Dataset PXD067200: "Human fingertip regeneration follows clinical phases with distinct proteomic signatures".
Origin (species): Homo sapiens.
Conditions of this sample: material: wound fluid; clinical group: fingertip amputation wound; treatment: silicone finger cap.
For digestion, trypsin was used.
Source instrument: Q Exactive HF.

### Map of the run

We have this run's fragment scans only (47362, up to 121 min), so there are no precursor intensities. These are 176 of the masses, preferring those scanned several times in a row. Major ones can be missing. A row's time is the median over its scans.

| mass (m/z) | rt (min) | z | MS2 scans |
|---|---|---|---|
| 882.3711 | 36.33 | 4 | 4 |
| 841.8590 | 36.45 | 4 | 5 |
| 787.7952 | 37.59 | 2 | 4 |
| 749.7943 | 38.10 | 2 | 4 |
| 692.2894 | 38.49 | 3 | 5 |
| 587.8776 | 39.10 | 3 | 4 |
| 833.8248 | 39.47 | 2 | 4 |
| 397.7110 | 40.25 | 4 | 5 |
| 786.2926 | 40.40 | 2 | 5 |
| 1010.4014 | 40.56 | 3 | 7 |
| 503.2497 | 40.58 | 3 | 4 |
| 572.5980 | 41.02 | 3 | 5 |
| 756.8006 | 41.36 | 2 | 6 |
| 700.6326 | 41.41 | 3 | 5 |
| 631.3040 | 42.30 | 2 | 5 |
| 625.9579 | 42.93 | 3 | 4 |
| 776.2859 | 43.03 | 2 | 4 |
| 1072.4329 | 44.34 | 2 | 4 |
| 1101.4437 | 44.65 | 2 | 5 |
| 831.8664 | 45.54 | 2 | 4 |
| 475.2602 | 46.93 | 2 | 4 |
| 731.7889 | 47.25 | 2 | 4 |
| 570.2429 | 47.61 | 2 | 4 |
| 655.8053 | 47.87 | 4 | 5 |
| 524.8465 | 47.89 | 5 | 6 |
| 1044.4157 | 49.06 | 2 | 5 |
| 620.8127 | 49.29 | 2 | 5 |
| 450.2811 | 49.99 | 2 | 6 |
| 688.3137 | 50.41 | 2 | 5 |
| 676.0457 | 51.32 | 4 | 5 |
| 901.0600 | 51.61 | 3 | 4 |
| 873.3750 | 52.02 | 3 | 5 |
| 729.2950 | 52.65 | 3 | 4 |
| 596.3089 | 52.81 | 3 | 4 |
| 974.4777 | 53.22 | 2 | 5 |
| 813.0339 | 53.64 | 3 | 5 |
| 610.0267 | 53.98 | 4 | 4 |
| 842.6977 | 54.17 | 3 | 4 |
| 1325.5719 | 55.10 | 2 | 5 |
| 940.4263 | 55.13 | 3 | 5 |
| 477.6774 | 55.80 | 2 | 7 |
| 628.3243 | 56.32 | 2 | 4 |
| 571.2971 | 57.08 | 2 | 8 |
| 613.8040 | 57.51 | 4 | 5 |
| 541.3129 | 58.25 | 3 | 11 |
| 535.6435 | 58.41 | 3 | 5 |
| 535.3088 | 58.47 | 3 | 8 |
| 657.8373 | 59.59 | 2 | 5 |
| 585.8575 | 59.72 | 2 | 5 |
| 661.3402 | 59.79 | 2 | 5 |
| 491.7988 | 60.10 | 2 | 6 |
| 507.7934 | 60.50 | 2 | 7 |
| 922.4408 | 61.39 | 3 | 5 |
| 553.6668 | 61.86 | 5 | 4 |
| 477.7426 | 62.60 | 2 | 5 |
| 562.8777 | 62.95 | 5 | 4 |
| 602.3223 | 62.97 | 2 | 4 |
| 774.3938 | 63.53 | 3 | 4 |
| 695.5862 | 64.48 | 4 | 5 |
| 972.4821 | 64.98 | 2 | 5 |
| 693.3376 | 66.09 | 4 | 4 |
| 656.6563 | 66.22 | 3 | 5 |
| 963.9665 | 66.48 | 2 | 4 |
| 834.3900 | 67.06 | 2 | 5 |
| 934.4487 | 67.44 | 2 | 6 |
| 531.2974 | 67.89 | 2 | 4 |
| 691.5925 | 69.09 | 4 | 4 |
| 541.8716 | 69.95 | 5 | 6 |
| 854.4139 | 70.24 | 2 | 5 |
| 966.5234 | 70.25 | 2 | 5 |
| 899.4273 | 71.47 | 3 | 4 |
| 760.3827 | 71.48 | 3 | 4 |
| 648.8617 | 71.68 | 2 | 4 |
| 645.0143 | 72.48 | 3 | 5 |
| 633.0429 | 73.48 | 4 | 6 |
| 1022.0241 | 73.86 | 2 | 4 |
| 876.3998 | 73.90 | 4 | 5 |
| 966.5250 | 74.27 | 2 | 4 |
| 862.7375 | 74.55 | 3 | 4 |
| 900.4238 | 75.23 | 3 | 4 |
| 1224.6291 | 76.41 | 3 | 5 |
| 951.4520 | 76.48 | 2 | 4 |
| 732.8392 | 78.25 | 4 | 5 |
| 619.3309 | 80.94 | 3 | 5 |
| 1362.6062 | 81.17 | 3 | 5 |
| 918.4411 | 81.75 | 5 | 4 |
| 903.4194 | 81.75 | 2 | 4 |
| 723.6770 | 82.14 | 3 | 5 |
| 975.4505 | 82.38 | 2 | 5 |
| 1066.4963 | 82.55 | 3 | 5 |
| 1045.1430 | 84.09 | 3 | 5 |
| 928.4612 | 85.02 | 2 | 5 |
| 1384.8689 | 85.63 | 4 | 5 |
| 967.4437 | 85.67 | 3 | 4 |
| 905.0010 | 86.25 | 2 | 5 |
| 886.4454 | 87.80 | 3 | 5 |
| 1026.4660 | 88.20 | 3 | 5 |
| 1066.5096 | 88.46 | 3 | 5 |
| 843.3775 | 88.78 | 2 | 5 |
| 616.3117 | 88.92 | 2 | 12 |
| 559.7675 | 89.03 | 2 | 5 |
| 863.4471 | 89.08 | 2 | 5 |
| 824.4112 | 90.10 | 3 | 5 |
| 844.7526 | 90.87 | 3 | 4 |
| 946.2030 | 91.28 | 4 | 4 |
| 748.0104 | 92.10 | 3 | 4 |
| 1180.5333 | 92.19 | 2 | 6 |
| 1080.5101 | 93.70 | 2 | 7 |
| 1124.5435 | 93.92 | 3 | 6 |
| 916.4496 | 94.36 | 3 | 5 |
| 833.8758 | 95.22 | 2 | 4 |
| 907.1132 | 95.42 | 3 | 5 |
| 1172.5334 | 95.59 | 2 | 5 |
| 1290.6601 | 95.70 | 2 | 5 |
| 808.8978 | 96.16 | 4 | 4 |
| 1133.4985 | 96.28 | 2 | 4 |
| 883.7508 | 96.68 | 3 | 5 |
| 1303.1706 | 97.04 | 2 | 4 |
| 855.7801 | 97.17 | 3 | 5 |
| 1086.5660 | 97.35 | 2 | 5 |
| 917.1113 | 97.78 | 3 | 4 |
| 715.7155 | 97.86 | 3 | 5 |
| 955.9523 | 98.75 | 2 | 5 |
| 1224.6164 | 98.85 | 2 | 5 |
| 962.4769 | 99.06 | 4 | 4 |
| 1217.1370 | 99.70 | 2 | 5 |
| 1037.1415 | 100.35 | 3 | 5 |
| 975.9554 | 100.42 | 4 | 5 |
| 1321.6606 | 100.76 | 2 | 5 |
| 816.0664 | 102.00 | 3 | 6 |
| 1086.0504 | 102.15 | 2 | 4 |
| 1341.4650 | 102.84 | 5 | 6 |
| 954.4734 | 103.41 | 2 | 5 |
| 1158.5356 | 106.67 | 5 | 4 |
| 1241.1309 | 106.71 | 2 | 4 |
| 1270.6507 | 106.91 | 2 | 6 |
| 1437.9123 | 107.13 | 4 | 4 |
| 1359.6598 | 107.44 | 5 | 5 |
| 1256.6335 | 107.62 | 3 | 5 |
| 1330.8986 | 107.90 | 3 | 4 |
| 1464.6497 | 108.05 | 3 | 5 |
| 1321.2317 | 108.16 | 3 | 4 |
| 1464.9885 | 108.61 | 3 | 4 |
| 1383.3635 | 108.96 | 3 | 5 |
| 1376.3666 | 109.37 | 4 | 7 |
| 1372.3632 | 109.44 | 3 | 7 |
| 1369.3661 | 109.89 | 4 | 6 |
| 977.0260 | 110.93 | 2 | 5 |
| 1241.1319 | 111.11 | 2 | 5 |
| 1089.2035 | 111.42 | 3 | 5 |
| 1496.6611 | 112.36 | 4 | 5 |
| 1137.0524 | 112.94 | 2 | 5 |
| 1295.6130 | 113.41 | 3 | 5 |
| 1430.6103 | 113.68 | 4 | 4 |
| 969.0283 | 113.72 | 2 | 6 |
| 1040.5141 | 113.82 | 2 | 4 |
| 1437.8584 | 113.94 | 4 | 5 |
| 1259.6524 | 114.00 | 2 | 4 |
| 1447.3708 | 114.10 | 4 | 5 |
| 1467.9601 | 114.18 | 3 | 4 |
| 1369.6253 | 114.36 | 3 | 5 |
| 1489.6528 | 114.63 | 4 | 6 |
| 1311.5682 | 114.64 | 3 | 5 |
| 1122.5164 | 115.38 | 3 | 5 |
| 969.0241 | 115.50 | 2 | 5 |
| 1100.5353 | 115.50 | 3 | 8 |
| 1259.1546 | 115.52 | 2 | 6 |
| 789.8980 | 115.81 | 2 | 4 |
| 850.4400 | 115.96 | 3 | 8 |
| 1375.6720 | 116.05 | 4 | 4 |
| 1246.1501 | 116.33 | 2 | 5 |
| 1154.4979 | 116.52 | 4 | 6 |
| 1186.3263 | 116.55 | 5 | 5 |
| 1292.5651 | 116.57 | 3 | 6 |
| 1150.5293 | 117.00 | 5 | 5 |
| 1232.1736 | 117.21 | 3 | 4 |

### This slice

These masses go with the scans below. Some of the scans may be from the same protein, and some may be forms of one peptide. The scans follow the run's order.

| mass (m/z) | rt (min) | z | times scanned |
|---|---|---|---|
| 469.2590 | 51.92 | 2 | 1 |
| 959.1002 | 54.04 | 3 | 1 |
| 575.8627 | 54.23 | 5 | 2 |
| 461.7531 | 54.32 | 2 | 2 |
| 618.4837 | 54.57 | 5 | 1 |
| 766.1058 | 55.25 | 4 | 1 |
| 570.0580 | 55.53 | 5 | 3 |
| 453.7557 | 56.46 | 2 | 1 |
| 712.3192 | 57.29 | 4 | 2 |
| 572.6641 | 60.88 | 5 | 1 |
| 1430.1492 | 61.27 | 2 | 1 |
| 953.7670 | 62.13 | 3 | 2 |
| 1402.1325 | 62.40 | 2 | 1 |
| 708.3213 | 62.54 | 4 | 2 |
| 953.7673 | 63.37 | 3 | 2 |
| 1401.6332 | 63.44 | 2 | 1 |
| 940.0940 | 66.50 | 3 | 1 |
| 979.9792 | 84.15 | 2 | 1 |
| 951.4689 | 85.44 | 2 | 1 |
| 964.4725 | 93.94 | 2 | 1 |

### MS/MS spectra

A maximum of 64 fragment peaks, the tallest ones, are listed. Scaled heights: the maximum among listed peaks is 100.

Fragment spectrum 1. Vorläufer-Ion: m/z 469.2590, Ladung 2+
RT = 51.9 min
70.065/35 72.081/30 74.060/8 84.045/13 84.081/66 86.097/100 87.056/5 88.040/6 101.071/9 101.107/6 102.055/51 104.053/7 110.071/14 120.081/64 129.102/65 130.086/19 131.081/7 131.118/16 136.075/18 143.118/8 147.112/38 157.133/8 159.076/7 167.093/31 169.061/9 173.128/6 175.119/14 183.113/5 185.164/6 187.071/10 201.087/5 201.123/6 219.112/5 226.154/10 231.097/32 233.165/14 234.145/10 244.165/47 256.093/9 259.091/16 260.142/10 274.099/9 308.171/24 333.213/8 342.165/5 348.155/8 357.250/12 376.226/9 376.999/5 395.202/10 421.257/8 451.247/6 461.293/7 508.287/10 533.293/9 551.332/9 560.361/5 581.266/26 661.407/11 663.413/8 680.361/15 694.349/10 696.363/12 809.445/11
Call: SLGEH(cam)LPK (0.65); alternatively another sequence or form (0.35)
Fragment matches:
  86.10 immonium L/I
  84.08 immonium K-NH3
  129.10 y1-H2O+
  102.06 immonium E
  244.17 y2+
  147.11 y1+
  70.07 immonium P
  581.27 b5+
  130.09 y1-NH3+
  110.07 immonium H
  84.05 immonium E-H2O
  357.25 y3+
  226.15 y2-H2O+
  694.35 b6+
  551.33 y4+
  173.13 a2+
  101.11 immonium K
  201.12 b2+
  183.11 b2-H2O+

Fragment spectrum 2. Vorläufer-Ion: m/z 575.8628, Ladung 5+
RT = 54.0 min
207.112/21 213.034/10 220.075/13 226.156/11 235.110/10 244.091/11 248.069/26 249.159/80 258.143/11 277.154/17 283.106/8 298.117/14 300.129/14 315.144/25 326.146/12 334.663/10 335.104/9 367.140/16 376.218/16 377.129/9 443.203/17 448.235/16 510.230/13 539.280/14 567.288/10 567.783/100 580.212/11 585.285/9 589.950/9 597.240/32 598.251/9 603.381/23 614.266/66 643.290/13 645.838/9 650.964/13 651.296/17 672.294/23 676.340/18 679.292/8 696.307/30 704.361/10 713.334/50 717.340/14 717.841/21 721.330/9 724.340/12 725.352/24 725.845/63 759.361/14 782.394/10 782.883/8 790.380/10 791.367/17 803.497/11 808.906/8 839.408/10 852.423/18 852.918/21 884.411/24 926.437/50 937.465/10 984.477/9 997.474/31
Call: WQEGNVFSC(cam)SVM(ox)HEALH(cam)NHYTQK (0.65); alternatively WQEGNVFSC(cam)SVM(ox)H(cam)EALHNHYTQK (0.10); alternatively WQEGNVFSC(cam)SVM(ox)HE(cam)ALHNHYTQK (0.05); alternatively WQEGNVFSC(cam)SVMH(ox)EALH(cam)NHYTQK (0.05)
Same sequence; the site is what is uncertain.
Fragment matches (best match):
  597.24 b5-H2O+
  696.31 b6-H2O+
  315.14 b2+
  884.41 y14++
  672.29 y16+++
  717.84 y11++
  676.34 y5+
  791.37 y12++
  376.22 y3+
  539.28 y4+
  759.36 y12-CH4SO++
  298.12 b2-NH3+
  643.29 y15+++
  258.14 y2-NH3+
  790.38 y6+
  721.33 y17+++
  984.48 y7+
  335.10 int SC(cam)S
  589.95 y14+++

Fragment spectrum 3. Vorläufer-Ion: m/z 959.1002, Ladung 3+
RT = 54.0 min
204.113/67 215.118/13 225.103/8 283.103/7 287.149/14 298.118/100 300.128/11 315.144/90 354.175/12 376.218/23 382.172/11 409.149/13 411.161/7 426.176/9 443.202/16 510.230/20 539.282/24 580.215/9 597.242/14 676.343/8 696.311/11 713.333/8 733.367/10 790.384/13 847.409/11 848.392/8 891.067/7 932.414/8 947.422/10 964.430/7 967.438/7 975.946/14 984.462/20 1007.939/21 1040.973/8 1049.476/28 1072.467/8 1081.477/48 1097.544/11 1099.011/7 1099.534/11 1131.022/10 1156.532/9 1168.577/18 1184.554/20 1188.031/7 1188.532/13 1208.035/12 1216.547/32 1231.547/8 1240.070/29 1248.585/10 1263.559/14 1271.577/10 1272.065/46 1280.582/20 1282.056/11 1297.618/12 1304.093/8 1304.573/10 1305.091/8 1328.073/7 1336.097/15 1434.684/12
Call: WQEGNVFSC(cam)SVM(ox)HEALH(cam)NHYTQK (0.60); alternatively WQEGNVFSC(cam)SVM(ox)HEALHNH(cam)YTQK (0.15); alternatively another sequence or form (0.25)
Same sequence; the site is what is uncertain.
Fragment matches (best match):
  298.12 b2-NH3+
  315.14 b2+
  1081.48 y17++
  1272.07 y21-H2O++
  1216.55 y20++
  1049.48 y17-CH4SO++
  539.28 y4+
  376.22 y3+
  1007.94 y16++
  984.46 y7+
  1280.58 y10-NH3+
  1168.58 y9+
  1336.10 y22-H2O++
  975.95 y16-CH4SO++
  287.15 a2+
  597.24 b5-H2O+
  790.38 y6+
  1188.53 y19++ isotope
  1208.04 y20-NH3++
  1434.68 y11+
  1297.62 y10+
  696.31 b6-H2O+
  1097.54 y8+
  1131.02 y18++
  426.18 b3-H2O+
  1072.47 y17-H2O++
  676.34 y5+
  967.44 y7-NH3+
  1099.01 y18-CH4SO++
  964.43 y15++
  1188.03 y19++

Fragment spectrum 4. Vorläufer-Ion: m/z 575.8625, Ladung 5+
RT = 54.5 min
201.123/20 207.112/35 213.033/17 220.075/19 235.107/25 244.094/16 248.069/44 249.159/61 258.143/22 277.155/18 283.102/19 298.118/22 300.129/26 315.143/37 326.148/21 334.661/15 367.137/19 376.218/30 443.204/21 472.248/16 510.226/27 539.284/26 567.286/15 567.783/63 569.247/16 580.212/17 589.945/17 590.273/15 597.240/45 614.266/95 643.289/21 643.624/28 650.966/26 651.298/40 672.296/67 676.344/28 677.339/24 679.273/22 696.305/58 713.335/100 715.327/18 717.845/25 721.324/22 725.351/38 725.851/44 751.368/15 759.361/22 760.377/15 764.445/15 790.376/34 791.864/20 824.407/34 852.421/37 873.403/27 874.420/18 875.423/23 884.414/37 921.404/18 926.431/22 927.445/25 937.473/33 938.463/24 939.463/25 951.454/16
Call: WQEGNVFSC(cam)SVM(ox)H(cam)EALHNHYTQK (0.40); alternatively WQEGNVFSC(cam)SVM(ox)HE(cam)ALHNHYTQK (0.25); alternatively another sequence or form (0.35)
Same sequence; the site is what is uncertain.
Fragment matches (best match):
  672.30 y16+++
  696.31 b6-H2O+
  597.24 b5-H2O+
  884.41 y14++
  852.42 y14-CH4SO++
  315.14 b2+
  790.38 y6+
  376.22 y3+
  676.34 y5+
  643.62 y15+++ isotope
  539.28 y4+
  927.45 y7+
  717.85 y11++
  875.42 y14-H2O++
  298.12 b2-NH3+
  258.14 y2-NH3+
  721.32 y17+++
  643.29 y15+++
  589.95 y14+++

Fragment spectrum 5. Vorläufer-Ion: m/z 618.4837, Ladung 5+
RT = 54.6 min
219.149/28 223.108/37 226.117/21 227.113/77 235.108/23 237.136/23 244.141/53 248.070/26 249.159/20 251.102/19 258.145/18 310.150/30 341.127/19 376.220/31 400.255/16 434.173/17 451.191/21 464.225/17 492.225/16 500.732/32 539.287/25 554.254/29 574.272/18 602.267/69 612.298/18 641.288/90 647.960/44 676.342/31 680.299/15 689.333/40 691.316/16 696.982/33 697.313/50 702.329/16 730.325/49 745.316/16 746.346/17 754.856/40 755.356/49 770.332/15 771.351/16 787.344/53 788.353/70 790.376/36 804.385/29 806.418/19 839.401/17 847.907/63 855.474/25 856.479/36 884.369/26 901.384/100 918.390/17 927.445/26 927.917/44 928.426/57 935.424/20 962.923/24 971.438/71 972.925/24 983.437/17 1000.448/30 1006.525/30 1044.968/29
Call: no reliable match

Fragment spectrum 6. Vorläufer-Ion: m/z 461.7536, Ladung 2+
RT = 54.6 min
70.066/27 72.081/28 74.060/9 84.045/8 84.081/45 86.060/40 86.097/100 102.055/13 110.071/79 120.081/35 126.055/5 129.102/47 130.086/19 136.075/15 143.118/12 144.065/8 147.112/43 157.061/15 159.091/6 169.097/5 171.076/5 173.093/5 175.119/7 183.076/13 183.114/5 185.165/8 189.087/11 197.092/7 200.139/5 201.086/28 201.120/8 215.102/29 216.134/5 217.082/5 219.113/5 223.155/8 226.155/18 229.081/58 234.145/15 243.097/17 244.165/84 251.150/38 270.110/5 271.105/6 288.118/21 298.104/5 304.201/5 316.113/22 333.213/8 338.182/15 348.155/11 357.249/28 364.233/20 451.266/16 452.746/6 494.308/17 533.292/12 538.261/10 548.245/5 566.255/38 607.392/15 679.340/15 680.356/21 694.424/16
Call: (ac)-SLGEHLPK (0.80); alternatively another sequence or form (0.20)
Fragment matches:
  86.10 immonium L/I
  244.17 y2+
  110.07 immonium H
  129.10 y1-H2O+
  84.08 immonium K-NH3
  147.11 y1+
  566.26 b5+
  357.25 y3+
  70.07 immonium P
  130.09 y1-NH3+
  226.16 y2-H2O+
  494.31 y4+
  679.34 b6+
  102.06 a1+
  538.26 a5+
  84.05 immonium E-H2O
  452.75 precursor-H2O++
  548.25 b5-H2O+

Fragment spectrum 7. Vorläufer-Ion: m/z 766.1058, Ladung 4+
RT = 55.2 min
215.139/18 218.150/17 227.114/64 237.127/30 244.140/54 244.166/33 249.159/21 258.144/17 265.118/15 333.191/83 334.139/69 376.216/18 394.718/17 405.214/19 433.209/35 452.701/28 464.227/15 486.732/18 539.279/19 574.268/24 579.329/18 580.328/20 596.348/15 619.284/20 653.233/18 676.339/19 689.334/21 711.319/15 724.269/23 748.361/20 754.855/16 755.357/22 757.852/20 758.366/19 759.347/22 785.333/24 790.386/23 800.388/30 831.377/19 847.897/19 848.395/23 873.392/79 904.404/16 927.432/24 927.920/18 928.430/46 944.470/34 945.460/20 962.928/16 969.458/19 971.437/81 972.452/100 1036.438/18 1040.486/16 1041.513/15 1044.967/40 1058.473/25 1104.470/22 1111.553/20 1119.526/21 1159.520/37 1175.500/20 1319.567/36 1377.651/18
Call: SRW(ox)QEGNVFSC(cam)SVMHEALHNHYTQK (0.40); alternatively another sequence or form (0.60)
Fragment matches:
  971.44 y16++
  227.11 b2-NH3+
  244.14 b2+
  1044.97 y17++
  574.27 b4+
  927.43 y7+
  848.40 y14++ isotope
  790.39 y6+
  755.36 y12++ isotope
  689.33 y11++
  1111.55 y9+
  847.90 y14++
  676.34 y5+
  539.28 y4+
  927.92 y15++
  376.22 y3+
  1377.65 y11+
  258.14 y2-NH3+
  962.93 y16-NH3++
  754.86 y12++
  464.23 y7++

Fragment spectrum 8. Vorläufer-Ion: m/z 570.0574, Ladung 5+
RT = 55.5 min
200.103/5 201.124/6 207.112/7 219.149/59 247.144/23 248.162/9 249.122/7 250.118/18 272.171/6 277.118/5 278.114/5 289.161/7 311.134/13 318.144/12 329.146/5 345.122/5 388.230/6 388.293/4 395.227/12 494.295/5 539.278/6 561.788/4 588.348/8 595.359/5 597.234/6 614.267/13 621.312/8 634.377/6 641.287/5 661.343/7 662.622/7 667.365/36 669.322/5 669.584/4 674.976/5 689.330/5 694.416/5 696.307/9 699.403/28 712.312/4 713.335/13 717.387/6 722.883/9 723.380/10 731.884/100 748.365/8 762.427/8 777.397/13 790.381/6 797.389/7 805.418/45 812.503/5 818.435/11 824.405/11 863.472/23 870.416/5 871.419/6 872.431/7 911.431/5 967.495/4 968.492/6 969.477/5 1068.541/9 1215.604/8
Call: no confident match

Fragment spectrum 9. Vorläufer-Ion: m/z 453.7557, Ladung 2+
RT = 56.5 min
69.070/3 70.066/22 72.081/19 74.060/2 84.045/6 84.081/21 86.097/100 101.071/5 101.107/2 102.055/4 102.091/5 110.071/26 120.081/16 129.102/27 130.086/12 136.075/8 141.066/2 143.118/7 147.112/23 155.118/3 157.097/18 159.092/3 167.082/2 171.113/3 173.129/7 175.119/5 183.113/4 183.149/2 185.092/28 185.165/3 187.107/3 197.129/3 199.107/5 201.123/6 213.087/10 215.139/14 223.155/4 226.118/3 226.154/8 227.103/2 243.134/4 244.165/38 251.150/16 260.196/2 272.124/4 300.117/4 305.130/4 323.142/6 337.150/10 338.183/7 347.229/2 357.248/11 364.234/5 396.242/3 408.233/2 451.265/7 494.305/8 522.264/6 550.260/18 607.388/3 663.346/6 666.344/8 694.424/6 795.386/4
Call: IHPDSLPK (0.30); alternatively (+26)-SLGEHLPK (0.15); alternatively another sequence or form (0.55)
More than one sequence is compatible with the scan.
Fragment matches (best match):
  86.10 immonium L/I
  244.17 y2+
  185.09 int PD-CO
  129.10 y1-H2O+
  110.07 immonium H
  147.11 y1+
  70.07 immonium P
  84.08 immonium K-NH3
  550.26 b5+
  251.15 b2+
  130.09 y1-NH3+
  357.25 y3+
  213.09 int PD
  226.15 y2-H2O+
  173.13 int SL-CO
  201.12 int SL
  522.26 a5+
  663.35 b6+
  223.16 a2+
  300.12 int PDS
  183.11 int SL-H2O
  101.11 immonium K

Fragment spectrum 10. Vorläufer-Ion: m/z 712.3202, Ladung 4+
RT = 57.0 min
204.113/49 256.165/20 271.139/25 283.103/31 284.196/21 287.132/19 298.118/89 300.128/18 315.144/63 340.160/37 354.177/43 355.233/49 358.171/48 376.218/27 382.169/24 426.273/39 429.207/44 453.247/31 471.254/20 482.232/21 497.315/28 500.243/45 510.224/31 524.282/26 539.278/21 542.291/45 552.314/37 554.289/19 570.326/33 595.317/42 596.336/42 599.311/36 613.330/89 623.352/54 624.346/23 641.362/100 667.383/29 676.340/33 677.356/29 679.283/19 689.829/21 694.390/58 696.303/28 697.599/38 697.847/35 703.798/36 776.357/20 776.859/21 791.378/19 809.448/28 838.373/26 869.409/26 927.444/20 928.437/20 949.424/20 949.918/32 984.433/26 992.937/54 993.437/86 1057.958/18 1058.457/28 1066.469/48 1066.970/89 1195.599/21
Call: WQEGNVFSC(cam)S(fo)VM(ox)HEALHNHYTQK (0.25); alternatively another sequence or form (0.75)
Fragment matches:
  1066.97 y17++
  298.12 b2-NH3+
  993.44 y16++
  315.14 b2+
  676.34 y5+
  949.92 y15++
  1058.46 y17-NH3++
  696.30 b6-H2O+
  376.22 y3+
  984.43 y16-H2O++
  271.14 int GNV
  539.28 y4+
  949.42 precursor+++
  927.44 y7+
  1057.96 y17-H2O++

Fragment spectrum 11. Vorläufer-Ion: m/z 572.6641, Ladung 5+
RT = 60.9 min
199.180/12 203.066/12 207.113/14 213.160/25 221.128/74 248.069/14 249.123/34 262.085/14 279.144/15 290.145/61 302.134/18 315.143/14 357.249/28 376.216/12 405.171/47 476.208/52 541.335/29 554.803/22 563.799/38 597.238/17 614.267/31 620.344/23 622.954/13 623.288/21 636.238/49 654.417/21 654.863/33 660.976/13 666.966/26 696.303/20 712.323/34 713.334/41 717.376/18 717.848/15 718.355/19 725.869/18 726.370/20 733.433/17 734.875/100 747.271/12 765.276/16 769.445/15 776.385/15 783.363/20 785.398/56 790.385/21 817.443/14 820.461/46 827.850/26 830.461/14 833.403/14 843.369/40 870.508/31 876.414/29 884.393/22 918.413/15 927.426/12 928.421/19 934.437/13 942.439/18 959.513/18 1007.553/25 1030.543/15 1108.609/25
Call: WQEGNVFSC(cam)SVMH(cam)EALHNHYTQK (0.20); alternatively WQEGNVFSC(cam)SVMHE(cam)ALHNHYTQK (0.15); alternatively another sequence or form (0.65)
Same sequence; the site is what is uncertain.
Fragment matches (best match):
  843.37 b7-H2O+
  876.41 y14++
  666.97 y16+++
  790.39 y6+
  783.36 y12++
  696.30 b6-H2O+
  718.36 y11++ isotope
  597.24 b5-H2O+
  717.85 y11++
  315.14 b2+
  927.43 y7+
  376.22 y3+

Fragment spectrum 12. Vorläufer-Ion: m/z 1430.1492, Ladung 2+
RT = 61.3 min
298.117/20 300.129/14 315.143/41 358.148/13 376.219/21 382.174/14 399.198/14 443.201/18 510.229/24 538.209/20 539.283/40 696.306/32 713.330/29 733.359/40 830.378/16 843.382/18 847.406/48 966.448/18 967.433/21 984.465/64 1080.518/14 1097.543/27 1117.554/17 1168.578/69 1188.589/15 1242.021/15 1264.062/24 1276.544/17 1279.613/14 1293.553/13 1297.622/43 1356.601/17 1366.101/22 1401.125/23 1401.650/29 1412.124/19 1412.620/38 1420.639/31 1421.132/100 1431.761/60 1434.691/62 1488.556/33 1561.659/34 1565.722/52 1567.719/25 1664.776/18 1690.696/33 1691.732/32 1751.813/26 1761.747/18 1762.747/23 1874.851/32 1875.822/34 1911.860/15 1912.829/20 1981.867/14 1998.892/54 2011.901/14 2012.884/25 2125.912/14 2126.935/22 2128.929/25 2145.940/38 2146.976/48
Call: WQEGNVFSC(cam)SVMHEALHNH(cam)YTQK (0.90)
Fragment matches:
  1421.13 precursor-H2O++
  1168.58 y9+
  984.47 y7+
  1434.69 y11+
  1998.89 y16+
  1565.72 y12+
  847.41 y6+
  1297.62 y10+
  315.14 b2+
  539.28 y4+
  733.36 y5+
  2145.94 y17+
  1875.82 b16+
  696.31 b6-H2O+
  1097.54 y8+
  1751.81 y14+
  2012.88 b17+
  2128.93 y17-NH3+
  1264.06 y21-H2O++
  1762.75 b15+
  2126.94 b18+
  967.43 y7-NH3+
  376.22 y3+
  298.12 b2-NH3+
  966.45 y7-H2O+
  1664.78 y13+
  843.38 b7-H2O+
  1276.54 b11-H2O+
  830.38 y6-NH3+
  1911.86 y15+
  1279.61 y10-H2O+
  1981.87 y16-NH3+
  1080.52 y8-NH3+
  358.15 int H(cam)Y

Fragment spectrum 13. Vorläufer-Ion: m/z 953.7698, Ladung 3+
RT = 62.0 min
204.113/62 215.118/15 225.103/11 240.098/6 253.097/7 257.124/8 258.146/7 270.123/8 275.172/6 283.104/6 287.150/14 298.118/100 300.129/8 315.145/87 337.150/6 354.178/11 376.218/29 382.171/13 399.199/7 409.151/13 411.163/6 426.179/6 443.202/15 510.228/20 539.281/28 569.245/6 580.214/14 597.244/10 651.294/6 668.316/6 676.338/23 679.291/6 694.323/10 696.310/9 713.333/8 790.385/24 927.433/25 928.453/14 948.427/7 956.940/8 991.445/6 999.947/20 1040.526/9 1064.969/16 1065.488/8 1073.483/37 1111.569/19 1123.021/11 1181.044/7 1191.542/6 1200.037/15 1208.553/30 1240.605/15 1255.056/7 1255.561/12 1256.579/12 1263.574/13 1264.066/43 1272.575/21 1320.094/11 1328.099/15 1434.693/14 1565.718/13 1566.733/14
The same neutral mass as scan 12, in a different charge state. A modification may sit on another residue here, which would move the fragments between the two sites. Recurring here: scan 12's b2+, y3+, y4+, y11+ and y12+.
Call: WQEGNVFSC(cam)SVMH(cam)EALHNHYTQK (0.85); alternatively another sequence or form (0.15)
Fragment matches:
  298.12 b2-NH3+
  315.15 b2+
  1264.07 y21-H2O++
  1073.48 y17++
  1208.55 y20++
  376.22 y3+
  539.28 y4+
  927.43 y7+
  790.39 y6+
  676.34 y5+
  999.95 y16++
  1111.57 y9+
  1064.97 y17-NH3++
  1328.10 y22-H2O++
  1240.61 y10+
  1200.04 y20-NH3++
  1434.69 y11+
  1566.73 y12+ isotope
  287.15 a2+
  1565.72 y12+
  1123.02 y18++
  597.24 b5-H2O+
  1040.53 y8+
  696.31 b6-H2O+
  258.15 y2-NH3+
  948.43 b8+
  991.45 y16-NH3++
  426.18 b3-H2O+
  275.17 y2+

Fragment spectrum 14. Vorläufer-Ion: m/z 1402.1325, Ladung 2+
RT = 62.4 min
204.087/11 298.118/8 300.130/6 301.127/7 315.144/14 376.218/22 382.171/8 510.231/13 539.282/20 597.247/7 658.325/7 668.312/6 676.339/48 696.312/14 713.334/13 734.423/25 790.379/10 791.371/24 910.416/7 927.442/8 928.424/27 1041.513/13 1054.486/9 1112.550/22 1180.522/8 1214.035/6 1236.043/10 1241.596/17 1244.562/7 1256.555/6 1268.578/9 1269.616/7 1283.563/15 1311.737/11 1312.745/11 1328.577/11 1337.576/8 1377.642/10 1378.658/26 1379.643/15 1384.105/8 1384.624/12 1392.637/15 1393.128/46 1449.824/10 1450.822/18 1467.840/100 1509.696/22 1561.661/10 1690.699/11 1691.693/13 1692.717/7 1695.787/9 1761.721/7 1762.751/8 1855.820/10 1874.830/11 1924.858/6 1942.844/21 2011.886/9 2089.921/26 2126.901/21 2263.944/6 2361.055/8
Compared with scan 12, this peptide measures about 56.03 Da lighter. Recurring here: scan 12's b2+, b15+, y3+ and y4+. Moved by the same mass: scan 12's y6+ to 791.37, y7+ to 928.42, y8+ to 1041.51, y9+ to 1112.55, y10+ to 1241.60.
Call: WQEGNVFSC(cam)SVMHEALHN(deam)HYTQK (0.90)
Fragment matches:
  676.34 y5+
  1393.13 precursor-H2O++
  928.42 y7+
  2089.92 y17+
  1378.66 y11+
  791.37 y6+
  376.22 y3+
  1112.55 y9+
  1509.70 y12+
  1942.84 y16+
  539.28 y4+
  1241.60 y10+
  315.14 b2+
  696.31 b6-H2O+
  1041.51 y8+
  1691.69 b14+
  1236.04 y21-H2O++
  1855.82 y15+
  1695.79 y14+
  1762.75 b15+
  1180.52 y20++
  298.12 b2-NH3+
  658.33 y5-H2O+
  910.42 y7-H2O+
  597.25 b5-H2O+
  301.13 int HY
  1924.86 y16-H2O+

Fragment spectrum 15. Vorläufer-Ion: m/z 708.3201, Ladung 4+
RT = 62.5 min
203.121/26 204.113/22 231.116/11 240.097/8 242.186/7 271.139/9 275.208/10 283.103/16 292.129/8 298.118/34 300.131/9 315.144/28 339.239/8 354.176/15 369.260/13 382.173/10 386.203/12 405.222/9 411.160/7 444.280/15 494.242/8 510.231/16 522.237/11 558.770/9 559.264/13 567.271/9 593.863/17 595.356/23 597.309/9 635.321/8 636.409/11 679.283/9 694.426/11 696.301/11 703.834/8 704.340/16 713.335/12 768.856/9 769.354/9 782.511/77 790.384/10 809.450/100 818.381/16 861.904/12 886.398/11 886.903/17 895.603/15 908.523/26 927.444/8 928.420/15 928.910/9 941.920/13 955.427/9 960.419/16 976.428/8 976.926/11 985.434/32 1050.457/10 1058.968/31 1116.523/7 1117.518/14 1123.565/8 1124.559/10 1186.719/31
Call: WQEGNVFSC(cam)SVMHEALHNHYT(fo)QK (0.35); alternatively another sequence or form (0.65)
Fragment matches:
  298.12 b2-NH3+
  985.43 y16++
  1058.97 y17++
  315.14 b2+
  704.34 y5+
  818.38 y6+
  941.92 y15++
  386.20 y3-H2O+
  861.90 y14++
  976.93 y16-NH3++
  696.30 b6-H2O+
  1050.46 y17-NH3++
  769.35 y12++ isotope
  955.43 y7+
  271.14 int GNV
  567.27 y4+
  768.86 y12++
  976.43 y16-H2O++

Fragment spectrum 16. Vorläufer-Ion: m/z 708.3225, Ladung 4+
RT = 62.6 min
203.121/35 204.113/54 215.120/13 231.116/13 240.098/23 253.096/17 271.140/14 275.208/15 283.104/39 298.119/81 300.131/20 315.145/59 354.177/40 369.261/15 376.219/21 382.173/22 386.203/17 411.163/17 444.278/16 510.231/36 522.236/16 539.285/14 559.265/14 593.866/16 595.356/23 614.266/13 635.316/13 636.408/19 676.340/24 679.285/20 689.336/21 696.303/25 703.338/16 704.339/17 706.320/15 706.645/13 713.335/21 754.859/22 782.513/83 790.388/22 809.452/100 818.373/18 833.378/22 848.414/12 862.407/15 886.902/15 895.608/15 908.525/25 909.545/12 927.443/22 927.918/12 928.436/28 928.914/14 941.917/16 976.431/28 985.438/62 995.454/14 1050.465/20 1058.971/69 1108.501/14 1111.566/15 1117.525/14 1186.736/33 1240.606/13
Call: WQEGNVFSC(cam)S(fo)VMHEALHNHYTQK (0.45); alternatively WQEGNVFS(fo)C(cam)SVMHEALHNHYTQK (0.40)
Same sequence; the site is what is uncertain.
Fragment matches (best match):
  298.12 b2-NH3+
  1058.97 y17++
  985.44 y16++
  315.15 b2+
  976.43 y16-H2O++
  696.30 b6-H2O+
  676.34 y5+
  927.44 y7+
  790.39 y6+
  754.86 y12++
  376.22 y3+
  689.34 y11++
  1050.47 y17-NH3++
  941.92 y15++
  706.32 y17+++
  1111.57 y9+
  539.29 y4+
  1108.50 y18++
  271.14 int GNV
  1240.61 y10+

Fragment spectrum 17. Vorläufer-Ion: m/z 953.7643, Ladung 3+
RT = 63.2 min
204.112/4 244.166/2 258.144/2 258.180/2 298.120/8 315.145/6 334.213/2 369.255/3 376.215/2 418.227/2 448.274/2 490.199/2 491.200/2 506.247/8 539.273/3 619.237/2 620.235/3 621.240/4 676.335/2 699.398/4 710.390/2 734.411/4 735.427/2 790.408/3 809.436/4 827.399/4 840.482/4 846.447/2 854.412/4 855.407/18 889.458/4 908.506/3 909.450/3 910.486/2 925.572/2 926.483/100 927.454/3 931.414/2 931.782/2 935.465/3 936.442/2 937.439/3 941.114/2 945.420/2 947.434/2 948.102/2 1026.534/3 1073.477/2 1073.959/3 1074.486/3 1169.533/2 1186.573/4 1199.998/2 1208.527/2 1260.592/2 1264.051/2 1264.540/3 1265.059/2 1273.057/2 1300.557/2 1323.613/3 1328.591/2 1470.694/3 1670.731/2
Call: WQEGNVFSC(cam)SVMHEALH(cam)NHYTQK (0.10); alternatively WQEGNVFSC(cam)SVMH(cam)EALHNHYTQK (0.10); alternatively WQEGNVFSC(cam)SVMHE(cam)ALHNHYTQK (0.05); alternatively WQEGNVFSC(cam)SVM(cam)HEALHNHYTQK (0.05); alternatively another sequence or form (0.70)
Same sequence; the site is what is uncertain.
Fragment matches (best match):
  298.12 b2-NH3+
  315.15 b2+
  1264.54 y21-NH3++
  539.27 y4+
  1273.06 y21++
  676.34 y5+
  376.22 y3+
  1073.48 y17++
  1208.53 y20++
  1328.59 y22-NH3++
  1264.05 y21-H2O++
  947.43 y15-H2O++
  948.10 precursor-NH3+++
  258.14 y2-NH3+

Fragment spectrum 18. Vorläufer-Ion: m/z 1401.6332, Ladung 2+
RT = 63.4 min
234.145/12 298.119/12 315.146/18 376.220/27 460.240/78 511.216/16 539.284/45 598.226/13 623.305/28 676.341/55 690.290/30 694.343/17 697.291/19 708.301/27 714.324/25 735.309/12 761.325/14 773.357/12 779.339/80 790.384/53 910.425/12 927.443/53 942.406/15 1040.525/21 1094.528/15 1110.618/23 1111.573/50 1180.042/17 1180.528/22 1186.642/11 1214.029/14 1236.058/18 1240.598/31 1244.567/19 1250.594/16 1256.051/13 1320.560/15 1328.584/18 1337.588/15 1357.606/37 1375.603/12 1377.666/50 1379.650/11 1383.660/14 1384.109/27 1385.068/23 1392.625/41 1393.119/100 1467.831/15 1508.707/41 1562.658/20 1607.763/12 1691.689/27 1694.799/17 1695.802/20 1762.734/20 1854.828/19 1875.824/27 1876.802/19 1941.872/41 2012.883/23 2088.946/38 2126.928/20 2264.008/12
Compared with scan 12, this peptide measures about 57.03 Da lighter. Shared peaks include that scan's b2+, b15+, b16+, b17+, b18+, y3+ and y4+. Shifted by that mass: that scan's y5+ to 676.34, y6+ to 790.38, y7+ to 927.44, y8+ to 1040.53, y10+ to 1240.60.
Call: WQEGNVFSC(cam)SVMHEALHNHYTQK (0.99)
Fragment matches:
  1393.12 precursor-NH3++
  676.34 y5+
  790.38 y6+
  927.44 y7+
  1377.67 y11+
  1111.57 y9+
  539.28 y4+
  1941.87 y16+
  1508.71 y12+
  1392.63 precursor-H2O++
  2088.95 y17+
  1240.60 y10+
  1875.82 b16+
  1691.69 b14+
  376.22 y3+
  714.32 b6+
  2012.88 b17+
  1040.53 y8+
  2126.93 b18+
  1562.66 b13+
  1762.73 b15+
  1695.80 y14+ isotope
  1244.57 y21++
  697.29 b6-NH3+
  1854.83 y15+
  1236.06 y21-NH3++
  1328.58 b22++
  315.15 b2+
  1180.04 y20++
  1694.80 y14+
  1094.53 y18++
  1214.03 b20++
  1256.05 b21-NH3++
  598.23 b5-NH3+
  910.43 y7-NH3+
  2264.01 b19+
  1607.76 y13+
  773.36 y6-NH3+
  298.12 b2-NH3+

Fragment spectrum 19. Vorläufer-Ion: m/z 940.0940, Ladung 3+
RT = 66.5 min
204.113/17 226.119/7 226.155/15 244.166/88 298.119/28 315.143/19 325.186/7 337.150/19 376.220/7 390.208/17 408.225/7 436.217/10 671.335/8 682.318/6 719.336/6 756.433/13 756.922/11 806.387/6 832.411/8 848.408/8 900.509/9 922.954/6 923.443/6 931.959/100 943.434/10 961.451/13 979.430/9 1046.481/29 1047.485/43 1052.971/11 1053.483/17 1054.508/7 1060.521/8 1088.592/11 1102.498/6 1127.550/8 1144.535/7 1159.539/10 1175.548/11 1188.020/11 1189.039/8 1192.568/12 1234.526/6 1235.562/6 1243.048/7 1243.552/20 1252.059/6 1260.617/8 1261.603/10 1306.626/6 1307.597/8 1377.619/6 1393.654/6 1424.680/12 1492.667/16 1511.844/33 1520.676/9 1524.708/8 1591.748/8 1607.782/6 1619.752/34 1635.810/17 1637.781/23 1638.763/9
Call: WQEGNVFSC(cam)SVMHEALHNH(ox)YTQK (0.35); alternatively another sequence or form (0.65)
Fragment matches:
  298.12 b2-NH3+
  1243.55 y21-H2O++
  315.14 b2+
  1052.97 y17++
  1188.02 y20++
  943.43 y7+
  1159.54 y19++
  979.43 y16++
  1127.55 y9+
  1307.60 y22-H2O++
  1524.71 y12+
  376.22 y3+
  1393.65 y11+
  806.39 y6+
  1102.50 y18++

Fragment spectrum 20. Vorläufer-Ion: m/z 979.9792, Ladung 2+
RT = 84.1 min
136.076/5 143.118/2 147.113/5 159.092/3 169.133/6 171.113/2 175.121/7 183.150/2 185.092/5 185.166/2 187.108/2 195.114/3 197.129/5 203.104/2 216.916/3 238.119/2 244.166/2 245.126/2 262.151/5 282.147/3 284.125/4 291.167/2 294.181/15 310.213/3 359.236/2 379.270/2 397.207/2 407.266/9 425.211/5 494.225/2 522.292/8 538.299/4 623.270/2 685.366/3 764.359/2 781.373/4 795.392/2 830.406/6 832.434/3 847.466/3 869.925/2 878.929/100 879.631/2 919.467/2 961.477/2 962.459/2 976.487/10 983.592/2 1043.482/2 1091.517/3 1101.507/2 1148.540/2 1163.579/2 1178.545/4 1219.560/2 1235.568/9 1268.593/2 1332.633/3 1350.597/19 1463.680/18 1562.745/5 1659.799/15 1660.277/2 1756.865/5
Call: TTPPVLD(cam)SDGSFFLYSR (0.40); alternatively TTPPVLDSD(cam)GSFFLYSR (0.30); alternatively another sequence or form (0.30)
Same sequence; the site is what is uncertain.
Fragment matches (best match):
  878.93 y15++
  1350.60 y11+
  1463.68 y12+
  1659.80 y14+
  294.18 int PPV
  976.49 y8+
  407.27 int PPVL
  175.12 y1+
  830.41 y14++
  169.13 int PV-CO
  136.08 immonium Y
  262.15 y2+
  197.13 int PV
  1562.75 y13+
  1756.87 y15+
  425.21 y3+
  185.09 b2-H2O+
  1178.55 y10+
  538.30 y4+
  685.37 y5+
  832.43 y6+
  195.11 int PP
  282.15 b3-H2O+
  310.21 int PVL
  1091.52 y9+
  919.47 y7+
  203.10 b2+
  869.93 y15-H2O++
  397.21 b4+
  245.13 y2-NH3+

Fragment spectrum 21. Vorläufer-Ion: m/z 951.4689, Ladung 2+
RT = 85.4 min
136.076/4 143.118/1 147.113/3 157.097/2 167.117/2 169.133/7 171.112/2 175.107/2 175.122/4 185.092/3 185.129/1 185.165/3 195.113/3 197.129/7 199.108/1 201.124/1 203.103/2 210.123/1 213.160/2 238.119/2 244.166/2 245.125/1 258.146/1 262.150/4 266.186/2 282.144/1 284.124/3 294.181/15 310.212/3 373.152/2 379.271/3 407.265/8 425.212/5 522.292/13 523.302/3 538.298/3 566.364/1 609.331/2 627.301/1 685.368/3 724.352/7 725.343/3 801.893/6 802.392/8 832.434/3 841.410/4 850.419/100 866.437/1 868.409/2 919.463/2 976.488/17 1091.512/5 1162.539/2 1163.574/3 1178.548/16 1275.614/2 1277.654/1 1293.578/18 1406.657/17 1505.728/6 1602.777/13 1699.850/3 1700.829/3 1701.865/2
Call: TTPPVLDSDGSFFLYSR (0.99)
Fragment matches:
  850.42 y15++
  1293.58 y11+
  1406.66 y12+
  976.49 y8+
  1178.55 y10+
  294.18 int PPV
  522.29 int PPVLD
  1602.78 y14+
  407.27 int PPVL
  802.39 y14++ isotope
  197.13 int PV
  169.13 int PV-CO
  1505.73 y13+
  801.89 y14++
  1091.51 y9+
  425.21 y3+
  841.41 y15-H2O++
  175.12 y1+
  262.15 y2+
  136.08 immonium Y
  195.11 int PP
  538.30 y4+
  185.09 b2-H2O+
  1699.85 y15+
  685.37 y5+
  185.17 int VL-CO
  832.43 y6+
  310.21 int PVL
  203.10 b2+
  175.11 a2+
  919.46 y7+
  167.12 int PP-CO
  171.11 int TP-CO
  213.16 int VL
  245.13 y2-NH3+
  199.11 int TP
  282.14 b3-H2O+
  627.30 int PVLDSD

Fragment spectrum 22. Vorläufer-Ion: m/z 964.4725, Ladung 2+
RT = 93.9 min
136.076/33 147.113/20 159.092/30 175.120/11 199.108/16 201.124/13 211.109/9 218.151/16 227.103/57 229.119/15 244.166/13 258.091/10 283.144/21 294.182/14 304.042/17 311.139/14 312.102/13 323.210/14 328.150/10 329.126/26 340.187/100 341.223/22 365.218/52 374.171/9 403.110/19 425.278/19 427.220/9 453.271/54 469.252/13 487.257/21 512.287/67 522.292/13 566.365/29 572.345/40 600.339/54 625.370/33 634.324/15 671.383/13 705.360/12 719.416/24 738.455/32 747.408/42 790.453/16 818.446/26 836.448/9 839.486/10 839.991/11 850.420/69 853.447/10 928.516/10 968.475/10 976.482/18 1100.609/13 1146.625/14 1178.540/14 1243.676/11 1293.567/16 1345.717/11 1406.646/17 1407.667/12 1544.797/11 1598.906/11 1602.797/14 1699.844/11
Call: (+26)-TTPPVLDSDGSFFLYSR (0.40); alternatively another sequence or form (0.60)
Fragment matches:
  850.42 y15++
  136.08 immonium Y
  976.48 y8+
  1406.65 y12+
  1293.57 y11+
  229.12 b2+
  1602.80 y14+
  1178.54 y10+
  201.12 a2+
  522.29 b5+
  1699.84 y15+
  175.12 y1+
  211.11 b2-H2O+

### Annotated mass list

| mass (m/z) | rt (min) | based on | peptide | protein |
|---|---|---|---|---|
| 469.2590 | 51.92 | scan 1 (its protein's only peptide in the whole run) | SLGEH(cam)LPK (uncertain) | LCP2, if the peptide is right (rests on one peptide) |
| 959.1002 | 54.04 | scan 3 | WQEGNVFSC(cam)SVM(ox)HEALH(cam)NHYTQK (uncertain) | IGHG4, if the peptide is right |
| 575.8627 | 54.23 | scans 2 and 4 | WQEGNVFSC(cam)SVM(ox)HEALH(cam)NHYTQK (site uncertain) | IGHG4 |
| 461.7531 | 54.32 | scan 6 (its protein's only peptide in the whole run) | (ac)-SLGEHLPK (uncertain) | LCP2, if the peptide is right (rests on one peptide) |
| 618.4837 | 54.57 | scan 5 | no label | - |
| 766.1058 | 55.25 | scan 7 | SRW(ox)QEGNVFSC(cam)SVMHEALHNHYTQK (only a guess) | IGHG4, if the peptide is right |
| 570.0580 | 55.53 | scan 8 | no label | - |
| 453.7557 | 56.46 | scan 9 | IHPDSLPK (only a guess) | - |
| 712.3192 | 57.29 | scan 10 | WQEGNVFSC(cam)S(fo)VM(ox)HEALHNHYTQK (only a guess) | IGHG4, if the peptide is right |
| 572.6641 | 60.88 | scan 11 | WQEGNVFSC(cam)SVMH(cam)EALHNHYTQK (only a guess) | IGHG4, if the peptide is right |
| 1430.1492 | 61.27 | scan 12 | WQEGNVFSC(cam)SVMHEALHNH(cam)YTQK | IGHG4 |
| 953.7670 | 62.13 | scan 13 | WQEGNVFSC(cam)SVMH(cam)EALHNHYTQK | IGHG4 |
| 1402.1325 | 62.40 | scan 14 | WQEGNVFSC(cam)SVMHEALHN(deam)HYTQK | IGHG4 |
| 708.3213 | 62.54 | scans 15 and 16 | WQEGNVFSC(cam)S(fo)VMHEALHNHYTQK (site uncertain) | IGHG4 |
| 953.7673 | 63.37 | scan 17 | WQEGNVFSC(cam)SVMHEALH(cam)NHYTQK (only a guess) | IGHG4, if the peptide is right |
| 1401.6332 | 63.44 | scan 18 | WQEGNVFSC(cam)SVMHEALHNHYTQK | IGHG4 |
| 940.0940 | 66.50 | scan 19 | WQEGNVFSC(cam)SVMHEALHNH(ox)YTQK (only a guess) | IGHG4, if the peptide is right |
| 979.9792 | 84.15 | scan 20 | TTPPVLD(cam)SDGSFFLYSR (only a guess) | IGHG4, if the peptide is right |
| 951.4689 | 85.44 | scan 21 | TTPPVLDSDGSFFLYSR | IGHG4 |
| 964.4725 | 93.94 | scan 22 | (+26)-TTPPVLDSDGSFFLYSR (only a guess) | IGHG4, if the peptide is right |

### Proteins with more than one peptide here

- Scans 2, 12, 13, 14, 16, 18 and 21: 2 peptides of Immunoglobulin heavy constant gamma 4 (IGHG4, P01861). These scans cover residues 273-289 and 297-319 of its 396 residues. Scans 3, 4, 7, 10, 11, 15, 17, 19, 20 and 22 may belong here too.